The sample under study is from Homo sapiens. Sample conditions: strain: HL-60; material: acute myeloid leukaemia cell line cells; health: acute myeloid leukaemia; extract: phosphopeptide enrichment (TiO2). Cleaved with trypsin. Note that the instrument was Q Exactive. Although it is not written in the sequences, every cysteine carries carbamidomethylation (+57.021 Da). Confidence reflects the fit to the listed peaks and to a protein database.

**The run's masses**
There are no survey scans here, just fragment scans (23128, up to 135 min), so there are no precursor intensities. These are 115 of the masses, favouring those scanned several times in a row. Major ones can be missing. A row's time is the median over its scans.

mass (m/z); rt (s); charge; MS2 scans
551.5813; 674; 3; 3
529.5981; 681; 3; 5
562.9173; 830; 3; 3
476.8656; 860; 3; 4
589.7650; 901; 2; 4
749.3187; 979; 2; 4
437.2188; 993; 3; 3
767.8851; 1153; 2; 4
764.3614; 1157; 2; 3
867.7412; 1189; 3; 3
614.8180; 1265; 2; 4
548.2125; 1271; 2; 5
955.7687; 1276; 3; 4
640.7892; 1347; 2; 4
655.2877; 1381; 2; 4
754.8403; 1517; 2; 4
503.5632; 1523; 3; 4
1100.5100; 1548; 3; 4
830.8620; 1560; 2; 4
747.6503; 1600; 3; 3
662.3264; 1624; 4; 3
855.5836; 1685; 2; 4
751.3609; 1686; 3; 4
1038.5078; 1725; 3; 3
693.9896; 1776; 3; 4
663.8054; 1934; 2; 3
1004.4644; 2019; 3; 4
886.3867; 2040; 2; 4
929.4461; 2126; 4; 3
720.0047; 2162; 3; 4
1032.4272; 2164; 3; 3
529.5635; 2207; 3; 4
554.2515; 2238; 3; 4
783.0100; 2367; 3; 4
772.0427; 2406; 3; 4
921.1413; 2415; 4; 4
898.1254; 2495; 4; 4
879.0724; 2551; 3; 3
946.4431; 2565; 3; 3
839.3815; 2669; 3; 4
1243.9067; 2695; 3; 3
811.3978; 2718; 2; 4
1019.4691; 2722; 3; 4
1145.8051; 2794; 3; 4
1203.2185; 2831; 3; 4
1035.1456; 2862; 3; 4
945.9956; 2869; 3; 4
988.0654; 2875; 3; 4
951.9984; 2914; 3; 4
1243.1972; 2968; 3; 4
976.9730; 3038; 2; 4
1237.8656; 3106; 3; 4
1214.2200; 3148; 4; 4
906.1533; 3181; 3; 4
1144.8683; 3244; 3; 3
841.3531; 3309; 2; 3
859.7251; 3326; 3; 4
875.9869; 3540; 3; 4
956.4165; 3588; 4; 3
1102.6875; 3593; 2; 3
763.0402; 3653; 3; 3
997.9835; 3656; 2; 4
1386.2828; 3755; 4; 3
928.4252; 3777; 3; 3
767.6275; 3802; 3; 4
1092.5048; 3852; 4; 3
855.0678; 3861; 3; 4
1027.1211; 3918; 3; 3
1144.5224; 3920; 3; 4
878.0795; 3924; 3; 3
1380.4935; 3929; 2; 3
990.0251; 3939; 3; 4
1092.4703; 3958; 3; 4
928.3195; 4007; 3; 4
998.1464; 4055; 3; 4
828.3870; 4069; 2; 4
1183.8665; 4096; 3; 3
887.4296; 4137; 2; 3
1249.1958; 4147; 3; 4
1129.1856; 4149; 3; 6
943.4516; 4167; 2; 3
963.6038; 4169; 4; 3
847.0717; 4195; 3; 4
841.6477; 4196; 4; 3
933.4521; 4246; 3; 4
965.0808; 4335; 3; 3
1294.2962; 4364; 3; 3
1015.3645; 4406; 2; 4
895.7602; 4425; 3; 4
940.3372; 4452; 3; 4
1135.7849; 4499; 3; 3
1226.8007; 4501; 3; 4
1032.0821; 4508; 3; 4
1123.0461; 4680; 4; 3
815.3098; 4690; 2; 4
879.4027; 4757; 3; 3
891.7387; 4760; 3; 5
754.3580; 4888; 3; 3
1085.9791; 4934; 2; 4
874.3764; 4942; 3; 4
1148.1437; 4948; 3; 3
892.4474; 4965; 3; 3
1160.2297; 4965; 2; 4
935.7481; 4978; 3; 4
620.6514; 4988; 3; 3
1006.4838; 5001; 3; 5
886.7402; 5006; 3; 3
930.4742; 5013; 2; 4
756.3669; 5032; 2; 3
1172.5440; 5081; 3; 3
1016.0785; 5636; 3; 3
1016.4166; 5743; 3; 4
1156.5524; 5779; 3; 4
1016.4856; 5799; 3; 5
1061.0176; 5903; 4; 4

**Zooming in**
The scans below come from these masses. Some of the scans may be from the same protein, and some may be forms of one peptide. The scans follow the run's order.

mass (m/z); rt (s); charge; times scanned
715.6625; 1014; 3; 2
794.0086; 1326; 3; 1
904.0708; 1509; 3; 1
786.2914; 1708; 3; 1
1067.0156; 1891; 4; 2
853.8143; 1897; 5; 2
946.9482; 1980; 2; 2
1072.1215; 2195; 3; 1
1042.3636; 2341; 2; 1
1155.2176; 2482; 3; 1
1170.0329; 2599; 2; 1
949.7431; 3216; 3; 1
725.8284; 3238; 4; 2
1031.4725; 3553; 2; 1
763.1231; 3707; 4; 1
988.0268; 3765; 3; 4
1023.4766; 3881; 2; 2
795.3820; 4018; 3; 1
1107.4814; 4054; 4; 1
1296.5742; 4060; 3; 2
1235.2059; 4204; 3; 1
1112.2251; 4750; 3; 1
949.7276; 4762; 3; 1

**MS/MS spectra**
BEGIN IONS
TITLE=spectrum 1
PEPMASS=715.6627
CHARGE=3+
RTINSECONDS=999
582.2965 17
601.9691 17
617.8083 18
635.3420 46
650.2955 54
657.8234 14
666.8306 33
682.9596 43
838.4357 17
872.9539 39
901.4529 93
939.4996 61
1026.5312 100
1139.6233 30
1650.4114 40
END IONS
Peak identities: 939.4996: y10, 1026.5312: y11 +S, 1139.6233: y12 +I, 838.4357: y18^2+, 872.9539: y19-H3PO4^2+, 901.4529: y20-H3PO4^2+, 582.2965: internal-PGRPSS
Peptide candidates:
  SGTGS(ph)GGSTPHISGPGPGRPSSK: 0.50
  SGTGSGGST(ph)PHISGPGPGRPSSK: 0.25
  SGTGSGGS(ph)TPHISGPGPGRPSSK: 0.10
The doubt is over which residue is modified.
From: BCL11 transcription factor A (BCL11A, Q9H165)

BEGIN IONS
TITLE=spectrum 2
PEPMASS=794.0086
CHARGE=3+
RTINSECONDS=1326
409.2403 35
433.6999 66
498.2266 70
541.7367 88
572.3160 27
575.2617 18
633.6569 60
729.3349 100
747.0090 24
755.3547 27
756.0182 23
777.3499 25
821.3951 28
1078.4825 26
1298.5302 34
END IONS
Peak identities: 729.3349: b6, 433.6999: b7^2+ +H, 498.2266: b8^2+ +E, 541.7367: b9^2+ +S, 777.3499: y15-H3PO4^2+
Peptide candidates:
  DRTCPVHESPSGIDTSETS(ph)PK: 0.30
  DRTCPVHESPSGIDTS(ph)ETSPK: 0.10
  DRTCPVHESPSGIDT(ph)SETSPK: 0.05
  DRTCPVHESPSGIDTSET(ph)SPK: 0.05
  other: 0.50
The doubt is over which residue is modified.
From: GON-4-like protein (GON4L, Q3T8J9), if the peptide is right

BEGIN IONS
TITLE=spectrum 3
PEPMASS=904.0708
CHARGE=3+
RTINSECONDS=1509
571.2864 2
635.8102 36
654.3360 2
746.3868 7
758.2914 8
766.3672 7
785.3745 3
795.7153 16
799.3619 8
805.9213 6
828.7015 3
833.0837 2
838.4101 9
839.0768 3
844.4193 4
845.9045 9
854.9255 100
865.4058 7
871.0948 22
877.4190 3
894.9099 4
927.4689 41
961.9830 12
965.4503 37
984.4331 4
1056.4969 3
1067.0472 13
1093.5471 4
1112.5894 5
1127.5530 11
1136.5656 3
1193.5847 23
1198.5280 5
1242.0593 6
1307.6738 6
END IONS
Peak identities: 965.4503: y9, 1093.5471: y10 +K, 1307.6738: y12 +LT, 654.3360: y12^2+, 927.4689: y18^2+, 758.2914: b14^2+, 961.9830: y19-H3PO4^2+, 1067.0472: y21-H3PO4^2+
Peptide candidates:
  HSSS(ph)PLS(ph)PGGPTHLTKPTTTSSSER via the M+1 peak: 0.60
  HS(ph)SSPLS(ph)PGGPTHLTKPTTTSSSER via the M+1 peak: 0.20
  HSS(ph)SPLS(ph)PGGPTHLTKPTTTSSSER via the M+1 peak: 0.10
The doubt is over which residue is modified.
From: Nuclear receptor corepressor 2 (NCOR2, Q9Y618)

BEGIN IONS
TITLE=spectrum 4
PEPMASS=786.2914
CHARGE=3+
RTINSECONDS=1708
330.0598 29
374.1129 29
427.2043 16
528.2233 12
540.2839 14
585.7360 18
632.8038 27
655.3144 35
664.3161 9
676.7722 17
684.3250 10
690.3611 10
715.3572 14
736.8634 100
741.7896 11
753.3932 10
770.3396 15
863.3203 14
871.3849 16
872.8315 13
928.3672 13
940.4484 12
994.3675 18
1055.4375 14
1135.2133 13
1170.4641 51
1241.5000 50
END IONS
Peak identities: 427.2043: y3 +DHR, 540.2839: y4 +I, 655.3144: y5 +D, 770.3396: y6 +D, 871.3849: y7 +T, 1055.4375: y9-H3PO4, 528.2233: y9-H3PO4^2+, 1170.4641: y10-H3PO4, 585.7360: y10-H3PO4^2+, 1241.5000: y11-H3PO4, 994.3675: y17-H3PO4^2+
Peptide candidates:
  GTLDEEDEEADS(ph)DTDDIDHR: 0.90
From: GPN-loop GTPase 1 (GPN1, Q9HCN4)

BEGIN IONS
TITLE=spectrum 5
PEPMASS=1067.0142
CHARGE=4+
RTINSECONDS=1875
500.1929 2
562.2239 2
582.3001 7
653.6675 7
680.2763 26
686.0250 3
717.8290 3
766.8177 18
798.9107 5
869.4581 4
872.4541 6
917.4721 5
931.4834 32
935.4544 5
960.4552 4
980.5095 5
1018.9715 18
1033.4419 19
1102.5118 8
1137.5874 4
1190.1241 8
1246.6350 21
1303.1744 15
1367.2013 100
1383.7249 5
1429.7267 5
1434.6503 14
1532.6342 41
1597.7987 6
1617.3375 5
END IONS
Peak identities: 680.2763: y6, 1033.4419: y9 +PQQ, 1532.6342: y14, 766.8177: y14^2+, 960.4552: b8, 1102.5118: b10 +AA, 798.9107: b15^2+, 931.4834: b18^2+ +PPA, 653.6675: b19^3+ +P, 686.0250: b20^3+ +P, 1246.6350: b24^2+, 1303.1744: b25^2+ +L, 1367.2013: b26^2+ +Q, 582.3001: y6-H3PO4, 935.4544: y9-H3PO4, 1434.6503: y14-H3PO4, 717.8290: y14-H3PO4^2+
Peptide candidates:
  VHEPPREDAAPTKPAPPAPPPPQNLQPESDAPQQPGSS(ph)PR: 0.70
  VHEPPREDAAPTKPAPPAPPPPQNLQPESDAPQQPGS(ph)SPR: 0.20
The doubt is over which residue is modified.
From: Nuclear receptor corepressor 2 (NCOR2, Q9Y618)

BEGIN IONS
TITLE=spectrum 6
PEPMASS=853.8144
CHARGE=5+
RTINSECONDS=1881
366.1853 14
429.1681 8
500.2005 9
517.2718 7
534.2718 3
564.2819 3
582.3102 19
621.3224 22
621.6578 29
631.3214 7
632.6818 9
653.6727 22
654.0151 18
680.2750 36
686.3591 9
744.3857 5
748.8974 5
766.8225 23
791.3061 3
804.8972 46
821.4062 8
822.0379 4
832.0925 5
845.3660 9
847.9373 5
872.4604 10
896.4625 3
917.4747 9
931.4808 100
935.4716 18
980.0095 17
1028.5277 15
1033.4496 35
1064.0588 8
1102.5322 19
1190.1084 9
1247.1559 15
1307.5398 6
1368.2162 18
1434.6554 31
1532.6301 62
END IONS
Peak identities: 680.2750: y6, 1033.4496: y9 +PQQ, 1532.6301: y14, 766.8225: y14^2+, 1102.5322: b10, 931.4808: b18^2+, 621.3224: b18^3+, 980.0095: b19^2+ +P, 653.6727: b19^3+, 1028.5277: b20^2+ +P, 791.3061: y7-NH3, 935.4716: y9-H3PO4, 1434.6554: y14-H3PO4, 500.2005: internal-PESDA, 631.3214: internal-PPPPQN, 621.6578: b18^3+ 13C
Peptide candidates:
  VHEPPREDAAPTKPAPPAPPPPQNLQPESDAPQQPGSS(ph)PR: 0.45
  VHEPPREDAAPTKPAPPAPPPPQNLQPESDAPQQPGS(ph)SPR: 0.15
  other: 0.40
The doubt is over which residue is modified.
From: Nuclear receptor corepressor 2 (NCOR2, Q9Y618), if the peptide is right

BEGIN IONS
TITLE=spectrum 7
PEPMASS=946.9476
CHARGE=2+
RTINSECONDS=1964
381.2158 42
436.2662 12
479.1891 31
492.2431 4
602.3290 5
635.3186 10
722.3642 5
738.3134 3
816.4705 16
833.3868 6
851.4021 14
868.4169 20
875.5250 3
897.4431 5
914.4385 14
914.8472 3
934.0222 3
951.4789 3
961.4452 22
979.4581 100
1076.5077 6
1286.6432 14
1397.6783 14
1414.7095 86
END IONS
Peak identities: 479.1891: y4, 914.4385: y8, 635.3186: b5, 722.3642: b6 +S, 851.4021: b7 +E, 979.4581: b8 +Q, 1076.5077: b9 +P, 1286.6432: b11 +PL, 1414.7095: b12 +Q, 381.2158: y4-H3PO4, 816.4705: y8-H3PO4, 833.3868: b7-H2O, 961.4452: b8-H2O, 1397.6783: b12-NH3
Peptide candidates:
  LQQQHSEQPPLQPS(ph)PV: 0.90
From: Torsin-1A-interacting protein 1 (TOR1AIP1, Q5JTV8)

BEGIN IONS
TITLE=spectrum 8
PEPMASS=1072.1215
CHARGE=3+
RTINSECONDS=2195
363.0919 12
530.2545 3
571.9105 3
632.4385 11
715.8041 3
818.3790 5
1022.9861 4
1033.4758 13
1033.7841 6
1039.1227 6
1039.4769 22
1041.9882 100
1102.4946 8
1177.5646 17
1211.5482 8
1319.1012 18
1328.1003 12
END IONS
Peak identities: 530.2545: y4, 818.3790: y6 +CK, 1177.5646: y9 +PYV, 1041.9882: y17^2+, 363.0919: b3 +CSD, 1033.4758: y17-NH3^2+, 1328.1003: y23-H3PO4^2+
Peptide candidates:
  CSDVSELSSS(ph)PPGPYHQEPYVCKPEER: 0.40
  CSDVSELS(ph)SSPPGPYHQEPYVCKPEER: 0.05
  CSDVS(ph)ELSSSPPGPYHQEPYVCKPEER: 0.05
  CSDVSELSS(ph)SPPGPYHQEPYVCKPEER: 0.05
  other: 0.45
The doubt is over which residue is modified.
From: 5'-AMP-activated protein kinase subunit beta-1 (PRKAB1, Q9Y478), if the peptide is right

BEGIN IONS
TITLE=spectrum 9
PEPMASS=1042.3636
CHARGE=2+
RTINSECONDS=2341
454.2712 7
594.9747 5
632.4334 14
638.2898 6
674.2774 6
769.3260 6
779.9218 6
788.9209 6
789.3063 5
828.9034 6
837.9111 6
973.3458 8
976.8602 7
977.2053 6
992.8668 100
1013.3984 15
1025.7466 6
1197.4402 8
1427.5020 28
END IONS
Peak identities: 638.2898: y5, 769.3260: y6 +M, 1013.3984: y8 +ED, 674.2774: b5, 789.3063: b6 +D, 1197.4402: y10-H3PO4, 1427.5020: y12-H3PO4, 973.3458: b8-H3PO4
Peptide candidates:
  KDWEDDS(ph)DEDMSNFDR: 0.90
From: Prostaglandin E synthase 3 (PTGES3, Q15185)

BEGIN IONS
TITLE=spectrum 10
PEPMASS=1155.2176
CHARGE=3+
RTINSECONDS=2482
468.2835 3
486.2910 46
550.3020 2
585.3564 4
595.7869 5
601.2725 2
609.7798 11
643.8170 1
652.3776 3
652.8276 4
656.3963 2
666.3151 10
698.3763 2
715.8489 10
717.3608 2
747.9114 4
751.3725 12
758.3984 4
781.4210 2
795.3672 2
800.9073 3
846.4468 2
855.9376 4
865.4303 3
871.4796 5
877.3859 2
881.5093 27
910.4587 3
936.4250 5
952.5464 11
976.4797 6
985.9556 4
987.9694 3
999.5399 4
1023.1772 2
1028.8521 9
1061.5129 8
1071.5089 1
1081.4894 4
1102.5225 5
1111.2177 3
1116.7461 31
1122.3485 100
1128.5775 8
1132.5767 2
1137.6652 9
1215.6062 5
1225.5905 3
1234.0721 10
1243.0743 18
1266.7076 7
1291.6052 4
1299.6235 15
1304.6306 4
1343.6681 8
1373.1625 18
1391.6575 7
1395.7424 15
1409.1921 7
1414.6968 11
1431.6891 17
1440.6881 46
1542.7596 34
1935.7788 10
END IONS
Peak identities: 486.2910: y4, 585.3564: y5 +V, 656.3963: y6 +A, 881.5093: y8 +PQ, 952.5464: y9 +A, 1137.6652: y11 +GK, 1266.7076: y12 +E, 1395.7424: y13 +E, 698.3763: y13^2+, 747.9114: y14^2+ +V, 855.9376: y16^2+ +TD, 550.3020: b7, 758.3984: b9 +AH, 871.4796: b10 +L, 999.5399: b11 +Q, 1128.5775: b12 +E, 1215.6062: b13 +S, 1343.6681: b14 +Q, 1414.6968: b15 +A, 877.3859: b18^2+ +GS(ph)D, 468.2835: y4-H2O, 987.9694: y18-H2O^2+, 976.4797: y19-H3PO4^2+, 1304.6306: y25-H3PO4^2+, 1373.1625: y26-H3PO4^2+, 936.4250: b20-H3PO4^2+, 985.9556: b21-H3PO4^2+, 1243.0743: b26-H3PO4^2+, 1291.6052: b27-H3PO4^2+, 1440.6881: b30-H3PO4^2+
Peptide candidates:
  GPGAPGLAHLQESQAGS(ph)DTDVEEGKAPQAVPLEK: 0.85
  GPGAPGLAHLQESQAGSDT(ph)DVEEGKAPQAVPLEK: 0.10
The doubt is over which residue is modified.
From: Mediator of DNA damage checkpoint protein 1 (MDC1, Q14676)

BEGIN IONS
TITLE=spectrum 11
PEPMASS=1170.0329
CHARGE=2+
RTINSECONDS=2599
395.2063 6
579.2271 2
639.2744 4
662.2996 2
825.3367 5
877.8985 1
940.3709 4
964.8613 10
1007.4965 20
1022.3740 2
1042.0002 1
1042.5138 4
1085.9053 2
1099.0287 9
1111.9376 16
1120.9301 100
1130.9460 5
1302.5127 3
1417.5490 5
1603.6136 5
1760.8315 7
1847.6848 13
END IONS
Peak identities: 579.2271: y4, 1760.8315: b15
Peptide candidates:
  NGTILYTM(ox)RLTIS(ph)AECPM(ox)R: 0.15
  NGTILY(ph)TM(ox)RLTISAECPM(ox)R: 0.10
  NGTILYTM(ox)RLT(ph)ISAECPM(ox)R: 0.10
  NGTILYT(ph)M(ox)RLTISAECPM(ox)R: 0.10
  other: 0.55
The doubt is over which residue is modified.
From: Gamma-aminobutyric acid receptor subunit alpha-4 (GABRA4, P48169), if the peptide is right

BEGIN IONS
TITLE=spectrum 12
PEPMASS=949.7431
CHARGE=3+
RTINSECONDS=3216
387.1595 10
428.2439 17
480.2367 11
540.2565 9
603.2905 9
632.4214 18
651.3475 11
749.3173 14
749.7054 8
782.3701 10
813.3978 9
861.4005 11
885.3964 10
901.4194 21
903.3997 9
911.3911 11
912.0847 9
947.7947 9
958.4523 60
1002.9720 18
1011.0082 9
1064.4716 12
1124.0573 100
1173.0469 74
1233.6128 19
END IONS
Peak identities: no assignments
Peptide candidates: no reliable match

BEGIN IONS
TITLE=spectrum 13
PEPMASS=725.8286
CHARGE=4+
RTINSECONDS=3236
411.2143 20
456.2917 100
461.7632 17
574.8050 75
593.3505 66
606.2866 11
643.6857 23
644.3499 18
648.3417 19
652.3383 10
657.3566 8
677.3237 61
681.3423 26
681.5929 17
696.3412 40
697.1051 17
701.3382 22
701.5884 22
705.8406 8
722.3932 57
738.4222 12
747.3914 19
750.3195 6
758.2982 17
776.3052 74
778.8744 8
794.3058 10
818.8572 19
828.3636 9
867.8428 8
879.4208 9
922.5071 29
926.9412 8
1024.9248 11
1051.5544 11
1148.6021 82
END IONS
Peak identities: 456.2917: y4, 593.3505: y5 +H, 722.3932: y6 +E, 922.5071: y8 +SI, 461.7632: y8^2+, 1051.5544: y9 +E, 1148.6021: y10 +P, 574.8050: y10^2+, 648.3417: y11^2+ +F, 747.3914: y13^2+ +PT, 411.2143: b4-H3PO4, 776.3052: b7-H3PO4, 794.3058: b13-H2O^2+, 867.8428: b14-H2O^2+, 701.3382: prec-H3PO4^4+, 701.5884: prec-H3PO4^4+ 13C
Peptide candidates:
  RGS(ph)QPST(ph)PRLS(ph)PTFPESIEHPLAR: 0.65
  RGS(ph)QPS(ph)TPRLS(ph)PTFPESIEHPLAR: 0.10
  RGSQPS(ph)T(ph)PRLS(ph)PTFPESIEHPLAR: 0.05
  other: 0.20
The doubt is over which residue is modified.
From: RNA-binding E3 ubiquitin-protein ligase MEX3C (MEX3C, Q5U5Q3)

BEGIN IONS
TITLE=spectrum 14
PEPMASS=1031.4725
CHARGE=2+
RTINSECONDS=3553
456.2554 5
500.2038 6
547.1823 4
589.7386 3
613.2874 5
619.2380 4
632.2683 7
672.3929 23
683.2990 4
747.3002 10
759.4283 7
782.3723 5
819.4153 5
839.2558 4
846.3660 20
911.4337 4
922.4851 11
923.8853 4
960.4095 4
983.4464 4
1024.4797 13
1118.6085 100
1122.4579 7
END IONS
Peak identities: 672.3929: y6, 759.4283: y7 +S, 922.4851: y8 +Y, 1118.6085: y10 +PV, 619.2380: b6-H3PO4, 747.3002: b7-H3PO4, 846.3660: b8-H3PO4, 1122.4579: b10-H2O
Peptide candidates:
  SLSM(ox)DS(ph)QVPVYSPSIDLK: 0.45
  S(ph)LSM(ox)DSQVPVYSPSIDLK: 0.25
  SLS(ph)M(ox)DSQVPVYSPSIDLK: 0.20
The doubt is over which residue is modified.
From: Zinc finger and BTB domain-containing protein 21 (ZBTB21, Q9ULJ3)

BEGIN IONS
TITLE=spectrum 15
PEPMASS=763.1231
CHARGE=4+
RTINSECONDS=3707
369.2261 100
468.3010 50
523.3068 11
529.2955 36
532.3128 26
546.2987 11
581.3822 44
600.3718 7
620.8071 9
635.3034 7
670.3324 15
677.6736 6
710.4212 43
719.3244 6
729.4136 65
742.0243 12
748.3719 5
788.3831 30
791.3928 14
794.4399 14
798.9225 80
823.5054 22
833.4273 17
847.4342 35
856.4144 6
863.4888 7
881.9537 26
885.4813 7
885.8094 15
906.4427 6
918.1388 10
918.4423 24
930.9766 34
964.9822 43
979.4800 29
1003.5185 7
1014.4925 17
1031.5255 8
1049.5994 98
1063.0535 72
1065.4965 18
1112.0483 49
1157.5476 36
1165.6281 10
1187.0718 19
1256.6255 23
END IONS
Peak identities: 369.2261: y3 +PPR, 468.3010: y4 +V, 581.3822: y5 +L, 710.4212: y6 +E, 823.5054: y7 +L, 1049.5994: y9 +PE, 798.9225: y14^2+, 979.4800: y17^2+ +PPS(ph), 600.3718: b6, 729.4136: b7 +E, 833.4273: y15-H3PO4^2+, 881.9537: y16-H3PO4^2+, 1112.0483: y20-H3PO4^2+, 635.3034: b12-NH3^2+
Peptide candidates:
  SLTGKLEPVS(ph)PPS(ph)PPHTDPELELVPPR: 0.90
From: Nuclear receptor corepressor 2 (NCOR2, Q9Y618)

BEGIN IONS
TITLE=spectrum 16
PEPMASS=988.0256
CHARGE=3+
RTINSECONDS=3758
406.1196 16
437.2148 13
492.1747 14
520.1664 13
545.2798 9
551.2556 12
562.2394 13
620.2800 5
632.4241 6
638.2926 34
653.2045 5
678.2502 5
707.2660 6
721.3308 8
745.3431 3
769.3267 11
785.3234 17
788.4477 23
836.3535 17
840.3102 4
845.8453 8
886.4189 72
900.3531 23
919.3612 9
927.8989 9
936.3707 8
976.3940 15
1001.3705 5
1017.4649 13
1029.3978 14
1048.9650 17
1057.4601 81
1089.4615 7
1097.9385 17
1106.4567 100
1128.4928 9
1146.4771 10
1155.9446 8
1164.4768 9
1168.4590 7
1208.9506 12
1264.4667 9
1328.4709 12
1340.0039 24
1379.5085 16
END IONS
Peak identities: 437.2148: y3 +FDR, 551.2556: y4 +N, 638.2926: y5 +S, 785.3234: y6 +M(ox), 900.3531: y7 +D, 1029.3978: y8 +E, 620.2800: y5-H2O, 721.3308: y6-CH4SO, 836.3535: y7-CH4SO, 1328.4709: y11-H3PO4, 1001.3705: y16-H3PO4^2+, 1379.5085: y21-H2O^2+, 1089.4615: b9-NH3, 562.2394: internal-FNNW
Peptide candidates:
  SVDFNNWKDWEDDS(ph)DEDM(ox)SNFDR: 0.90
From: Prostaglandin E synthase 3 (PTGES3, Q15185)

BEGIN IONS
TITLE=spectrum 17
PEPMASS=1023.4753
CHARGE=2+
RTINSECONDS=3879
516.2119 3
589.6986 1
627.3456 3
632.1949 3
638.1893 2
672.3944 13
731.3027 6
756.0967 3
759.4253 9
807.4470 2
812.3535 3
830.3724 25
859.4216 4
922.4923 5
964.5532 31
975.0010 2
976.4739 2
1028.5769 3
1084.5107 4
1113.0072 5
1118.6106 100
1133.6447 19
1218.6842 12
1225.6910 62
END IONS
Peak identities: 672.3944: y6, 759.4253: y7 +S, 922.4923: y8 +Y, 1118.6106: y10 +PV, 516.2119: b5-H3PO4, 731.3027: b7-H3PO4, 830.3724: b8-H3PO4
Peptide candidates:
  S(ph)LSMDSQVPVYSPSIDLK: 0.40
  SLSMDS(ph)QVPVYSPSIDLK: 0.25
  SLS(ph)MDSQVPVYSPSIDLK: 0.25
The doubt is over which residue is modified.
From: Zinc finger and BTB domain-containing protein 21 (ZBTB21, Q9ULJ3)

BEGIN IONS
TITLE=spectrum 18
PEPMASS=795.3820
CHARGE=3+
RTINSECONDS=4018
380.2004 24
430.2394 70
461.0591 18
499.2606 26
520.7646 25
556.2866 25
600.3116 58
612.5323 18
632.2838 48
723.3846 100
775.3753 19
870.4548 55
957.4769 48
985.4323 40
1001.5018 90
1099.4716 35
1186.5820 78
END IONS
Peak identities: 430.2394: y4, 985.4323: y9, 1099.4716: y10 +N, 723.3846: b6, 870.4548: b7 +F, 957.4769: b8 +S, 1186.5820: b10 +TQ, 499.2606: y5-H3PO4, 600.3116: y6-H3PO4, 1001.5018: y10-H3PO4, 520.7646: b9-H2O^2+
Peptide candidates:
  HFLPLDFSTQVNSSLTS(ph)PTGR: 0.90
From: Retinoic acid receptor RXR-alpha (RXRA, P19793)

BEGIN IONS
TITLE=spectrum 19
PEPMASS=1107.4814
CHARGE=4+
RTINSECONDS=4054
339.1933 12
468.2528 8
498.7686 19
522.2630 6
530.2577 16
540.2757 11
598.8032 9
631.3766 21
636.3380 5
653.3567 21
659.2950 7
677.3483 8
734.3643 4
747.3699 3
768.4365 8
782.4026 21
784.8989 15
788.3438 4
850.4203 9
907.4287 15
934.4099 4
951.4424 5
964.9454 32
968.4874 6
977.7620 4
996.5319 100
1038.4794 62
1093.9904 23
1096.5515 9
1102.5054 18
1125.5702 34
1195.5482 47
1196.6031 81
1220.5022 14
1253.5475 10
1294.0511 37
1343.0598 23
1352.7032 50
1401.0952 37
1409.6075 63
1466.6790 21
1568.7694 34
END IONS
Peak identities: 631.3766: y7, 768.4365: y8 +H, 996.5319: y10 +PM, 498.7686: y10^2+, 1125.5702: y11 +E, 1196.6031: y12 +A, 598.8032: y12^2+, 1352.7032: y14 +GV, 734.3643: y15^2+ +D, 1568.7694: y16 +T, 784.8989: y16^2+, 850.4203: y17^2+ +M, 907.4287: y18^2+ +N, 964.9454: y19^2+ +D, 1038.4794: y20^2+ +F, 1102.5054: y21^2+ +Q, 1195.5482: y23^2+ +GE, 1401.0952: y26^2+ +S(ph)ED, 1409.6075: y38^3+, 540.2757: b5, 653.3567: b6 +I, 782.4026: b7 +E, 968.4874: b8 +W, 1096.5515: b9 +Q, 1093.9904: y21-NH3^2+, 522.2630: b5-H2O, 636.3380: b6-NH3, 951.4424: b8-NH3
Peptide candidates:
  LSNPQIEWQNSTIDS(ph)EDGEQFDNMTDGVAEPMHGSLAGVK: 0.60
  LSNPQIEWQNS(ph)TIDSEDGEQFDNMTDGVAEPMHGSLAGVK: 0.20
  LSNPQIEWQNST(ph)IDSEDGEQFDNMTDGVAEPMHGSLAGVK: 0.15
The doubt is over which residue is modified.
From: Activity-dependent neuroprotector homeobox protein (ADNP, Q9H2P0)

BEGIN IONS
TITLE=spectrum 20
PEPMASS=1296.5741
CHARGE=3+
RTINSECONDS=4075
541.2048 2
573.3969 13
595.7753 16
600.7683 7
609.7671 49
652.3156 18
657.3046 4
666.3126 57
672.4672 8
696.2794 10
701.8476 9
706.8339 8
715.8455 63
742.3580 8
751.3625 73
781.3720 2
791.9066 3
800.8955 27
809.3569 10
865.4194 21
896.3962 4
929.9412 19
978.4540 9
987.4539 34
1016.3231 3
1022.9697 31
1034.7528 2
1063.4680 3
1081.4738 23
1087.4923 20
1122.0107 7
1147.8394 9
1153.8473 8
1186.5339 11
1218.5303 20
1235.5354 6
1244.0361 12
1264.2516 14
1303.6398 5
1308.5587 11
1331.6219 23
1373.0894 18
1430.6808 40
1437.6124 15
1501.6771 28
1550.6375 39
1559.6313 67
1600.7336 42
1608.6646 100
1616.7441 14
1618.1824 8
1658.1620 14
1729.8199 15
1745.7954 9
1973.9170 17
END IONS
Peak identities: no assignments
Peptide candidates: none found

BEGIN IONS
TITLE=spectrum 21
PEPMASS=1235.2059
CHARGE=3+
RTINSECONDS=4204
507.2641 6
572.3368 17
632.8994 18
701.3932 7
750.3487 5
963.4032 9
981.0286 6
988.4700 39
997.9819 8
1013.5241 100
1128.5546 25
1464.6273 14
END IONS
Peak identities: 572.3368: y6, 701.3932: y7 +E, 1013.5241: y10 +PSQ, 507.2641: y10^2+, 1128.5546: y11 +D, 1464.6273: b13
Peptide candidates:
  EVDPS(ph)TGELQSLQM(ox)PESEGPSS(ph)LDPSQEGPTGLK via the M+1 peak: 0.10
  EVDPSTGELQS(ph)LQM(ox)PESEGPSS(ph)LDPSQEGPTGLK via the M+1 peak: 0.10
  EVDPS(ph)TGELQSLQM(ox)PESEGPS(ph)SLDPSQEGPTGLK via the M+1 peak: 0.05
  EVDPSTGELQS(ph)LQM(ox)PESEGPS(ph)SLDPSQEGPTGLK via the M+1 peak: 0.05
  other: 0.70
The doubt is over which residue is modified.
From: Sequestosome-1 (SQSTM1, Q13501), if the peptide is right

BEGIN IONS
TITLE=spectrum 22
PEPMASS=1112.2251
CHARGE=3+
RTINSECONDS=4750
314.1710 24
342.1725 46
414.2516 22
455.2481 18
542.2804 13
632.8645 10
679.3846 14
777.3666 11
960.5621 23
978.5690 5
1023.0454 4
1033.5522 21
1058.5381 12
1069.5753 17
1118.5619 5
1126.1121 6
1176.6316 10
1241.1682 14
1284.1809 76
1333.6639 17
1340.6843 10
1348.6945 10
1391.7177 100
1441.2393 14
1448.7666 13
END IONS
Peak identities: 414.2516: y4, 777.3666: y7 +PVS(ph), 1058.5381: y10 +PAL, 342.1725: b3 +(ac)-ADI, 455.2481: b4 +L, 542.2804: b5 +S, 679.3846: y7-H3PO4, 960.5621: y10-H3PO4, 1033.5522: y20-H3PO4^2+, 1284.1809: y25-H3PO4^2+, 1391.7177: y27-H3PO4^2+, 314.1710: a3
Peptide candidates:
  (ac)-ADILSQSETLASQDLSGDFKKPALPVS(ph)PAAR: 0.90
From: Kanadaptin (SLC4A1AP, Q9BWU0)

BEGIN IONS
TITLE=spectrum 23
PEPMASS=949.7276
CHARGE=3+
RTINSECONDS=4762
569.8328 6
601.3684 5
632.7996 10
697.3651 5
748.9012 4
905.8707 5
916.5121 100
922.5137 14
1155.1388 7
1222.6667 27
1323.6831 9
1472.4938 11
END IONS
Peak identities: 922.5137: y8, 1222.6667: y11 +VSN, 1323.6831: y12 +T
Peptide candidates:
  M(ox)FGDLFEEEY(ph)S(ph)TVSNNQYGKGKK: 0.15
  M(ox)FGDLFEEEYS(ph)T(ph)VSNNQYGKGKK: 0.15
  M(ox)FGDLFEEEY(ph)ST(ph)VSNNQYGKGKK: 0.10
  M(ox)FGDLFEEEYS(ph)TVS(ph)NNQYGKGKK: 0.05
  other: 0.55
The doubt is over which residue is modified.
From: Ubiquitin carboxyl-terminal hydrolase 40 (USP40, Q9NVE5), if the peptide is right

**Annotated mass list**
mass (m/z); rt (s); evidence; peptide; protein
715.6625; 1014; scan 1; SGTGS(ph)GGSTPHISGPGPGRPSSK (site uncertain); BCL11A
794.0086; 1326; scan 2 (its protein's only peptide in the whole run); DRTCPVHESPSGIDTSETS(ph)PK (only a guess); GON4L, if the peptide is right (rests on one peptide)
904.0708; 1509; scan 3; HSSS(ph)PLS(ph)PGGPTHLTKPTTTSSSER via the M+1 peak (site uncertain); NCOR2
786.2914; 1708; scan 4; GTLDEEDEEADS(ph)DTDDIDHR; GPN1
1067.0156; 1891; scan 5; VHEPPREDAAPTKPAPPAPPPPQNLQPESDAPQQPGSS(ph)PR (site uncertain); NCOR2
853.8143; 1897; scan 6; VHEPPREDAAPTKPAPPAPPPPQNLQPESDAPQQPGSS(ph)PR (only a guess); NCOR2, if the peptide is right
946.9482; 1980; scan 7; LQQQHSEQPPLQPS(ph)PV; TOR1AIP1
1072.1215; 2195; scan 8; CSDVSELSSS(ph)PPGPYHQEPYVCKPEER (only a guess); PRKAB1, if the peptide is right
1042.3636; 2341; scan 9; KDWEDDS(ph)DEDMSNFDR; PTGES3
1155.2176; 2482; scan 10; GPGAPGLAHLQESQAGS(ph)DTDVEEGKAPQAVPLEK (site uncertain); MDC1
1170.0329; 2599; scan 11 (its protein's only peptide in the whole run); NGTILYTM(ox)RLTIS(ph)AECPM(ox)R (only a guess); GABRA4, if the peptide is right (rests on one peptide)
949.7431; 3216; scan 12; unassigned; -
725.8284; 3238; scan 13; RGS(ph)QPST(ph)PRLS(ph)PTFPESIEHPLAR (site uncertain); MEX3C
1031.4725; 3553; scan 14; SLSM(ox)DS(ph)QVPVYSPSIDLK (site uncertain); ZBTB21
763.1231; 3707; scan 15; SLTGKLEPVS(ph)PPS(ph)PPHTDPELELVPPR; NCOR2
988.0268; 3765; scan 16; SVDFNNWKDWEDDS(ph)DEDM(ox)SNFDR; PTGES3
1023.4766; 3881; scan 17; S(ph)LSMDSQVPVYSPSIDLK (site uncertain); ZBTB21
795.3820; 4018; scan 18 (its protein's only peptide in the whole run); HFLPLDFSTQVNSSLTS(ph)PTGR; RXRA (rests on one peptide)
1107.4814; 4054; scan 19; LSNPQIEWQNSTIDS(ph)EDGEQFDNMTDGVAEPMHGSLAGVK (site uncertain); ADNP
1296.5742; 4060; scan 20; unassigned; -
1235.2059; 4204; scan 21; EVDPS(ph)TGELQSLQM(ox)PESEGPSS(ph)LDPSQEGPTGLK via the M+1 peak (only a guess); SQSTM1, if the peptide is right
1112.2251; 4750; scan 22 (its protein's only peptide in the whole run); (ac)-ADILSQSETLASQDLSGDFKKPALPVS(ph)PAAR; SLC4A1AP (rests on one peptide)
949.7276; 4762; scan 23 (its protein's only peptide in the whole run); M(ox)FGDLFEEEY(ph)S(ph)TVSNNQYGKGKK (only a guess); USP40, if the peptide is right (rests on one peptide)

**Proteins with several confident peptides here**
- Scans 3, 5 and 15: 3 peptides of Nuclear receptor corepressor 2 (NCOR2, Q9Y618). These scans cover residues 140-166, 981-1020 and 1772-1796 of its 2514 residues. Scan 6 may belong here too.
- Scans 9 and 16: 2 peptides of Prostaglandin E synthase 3 (PTGES3, Q15185). These scans cover residues 100-122 of its 160 residues.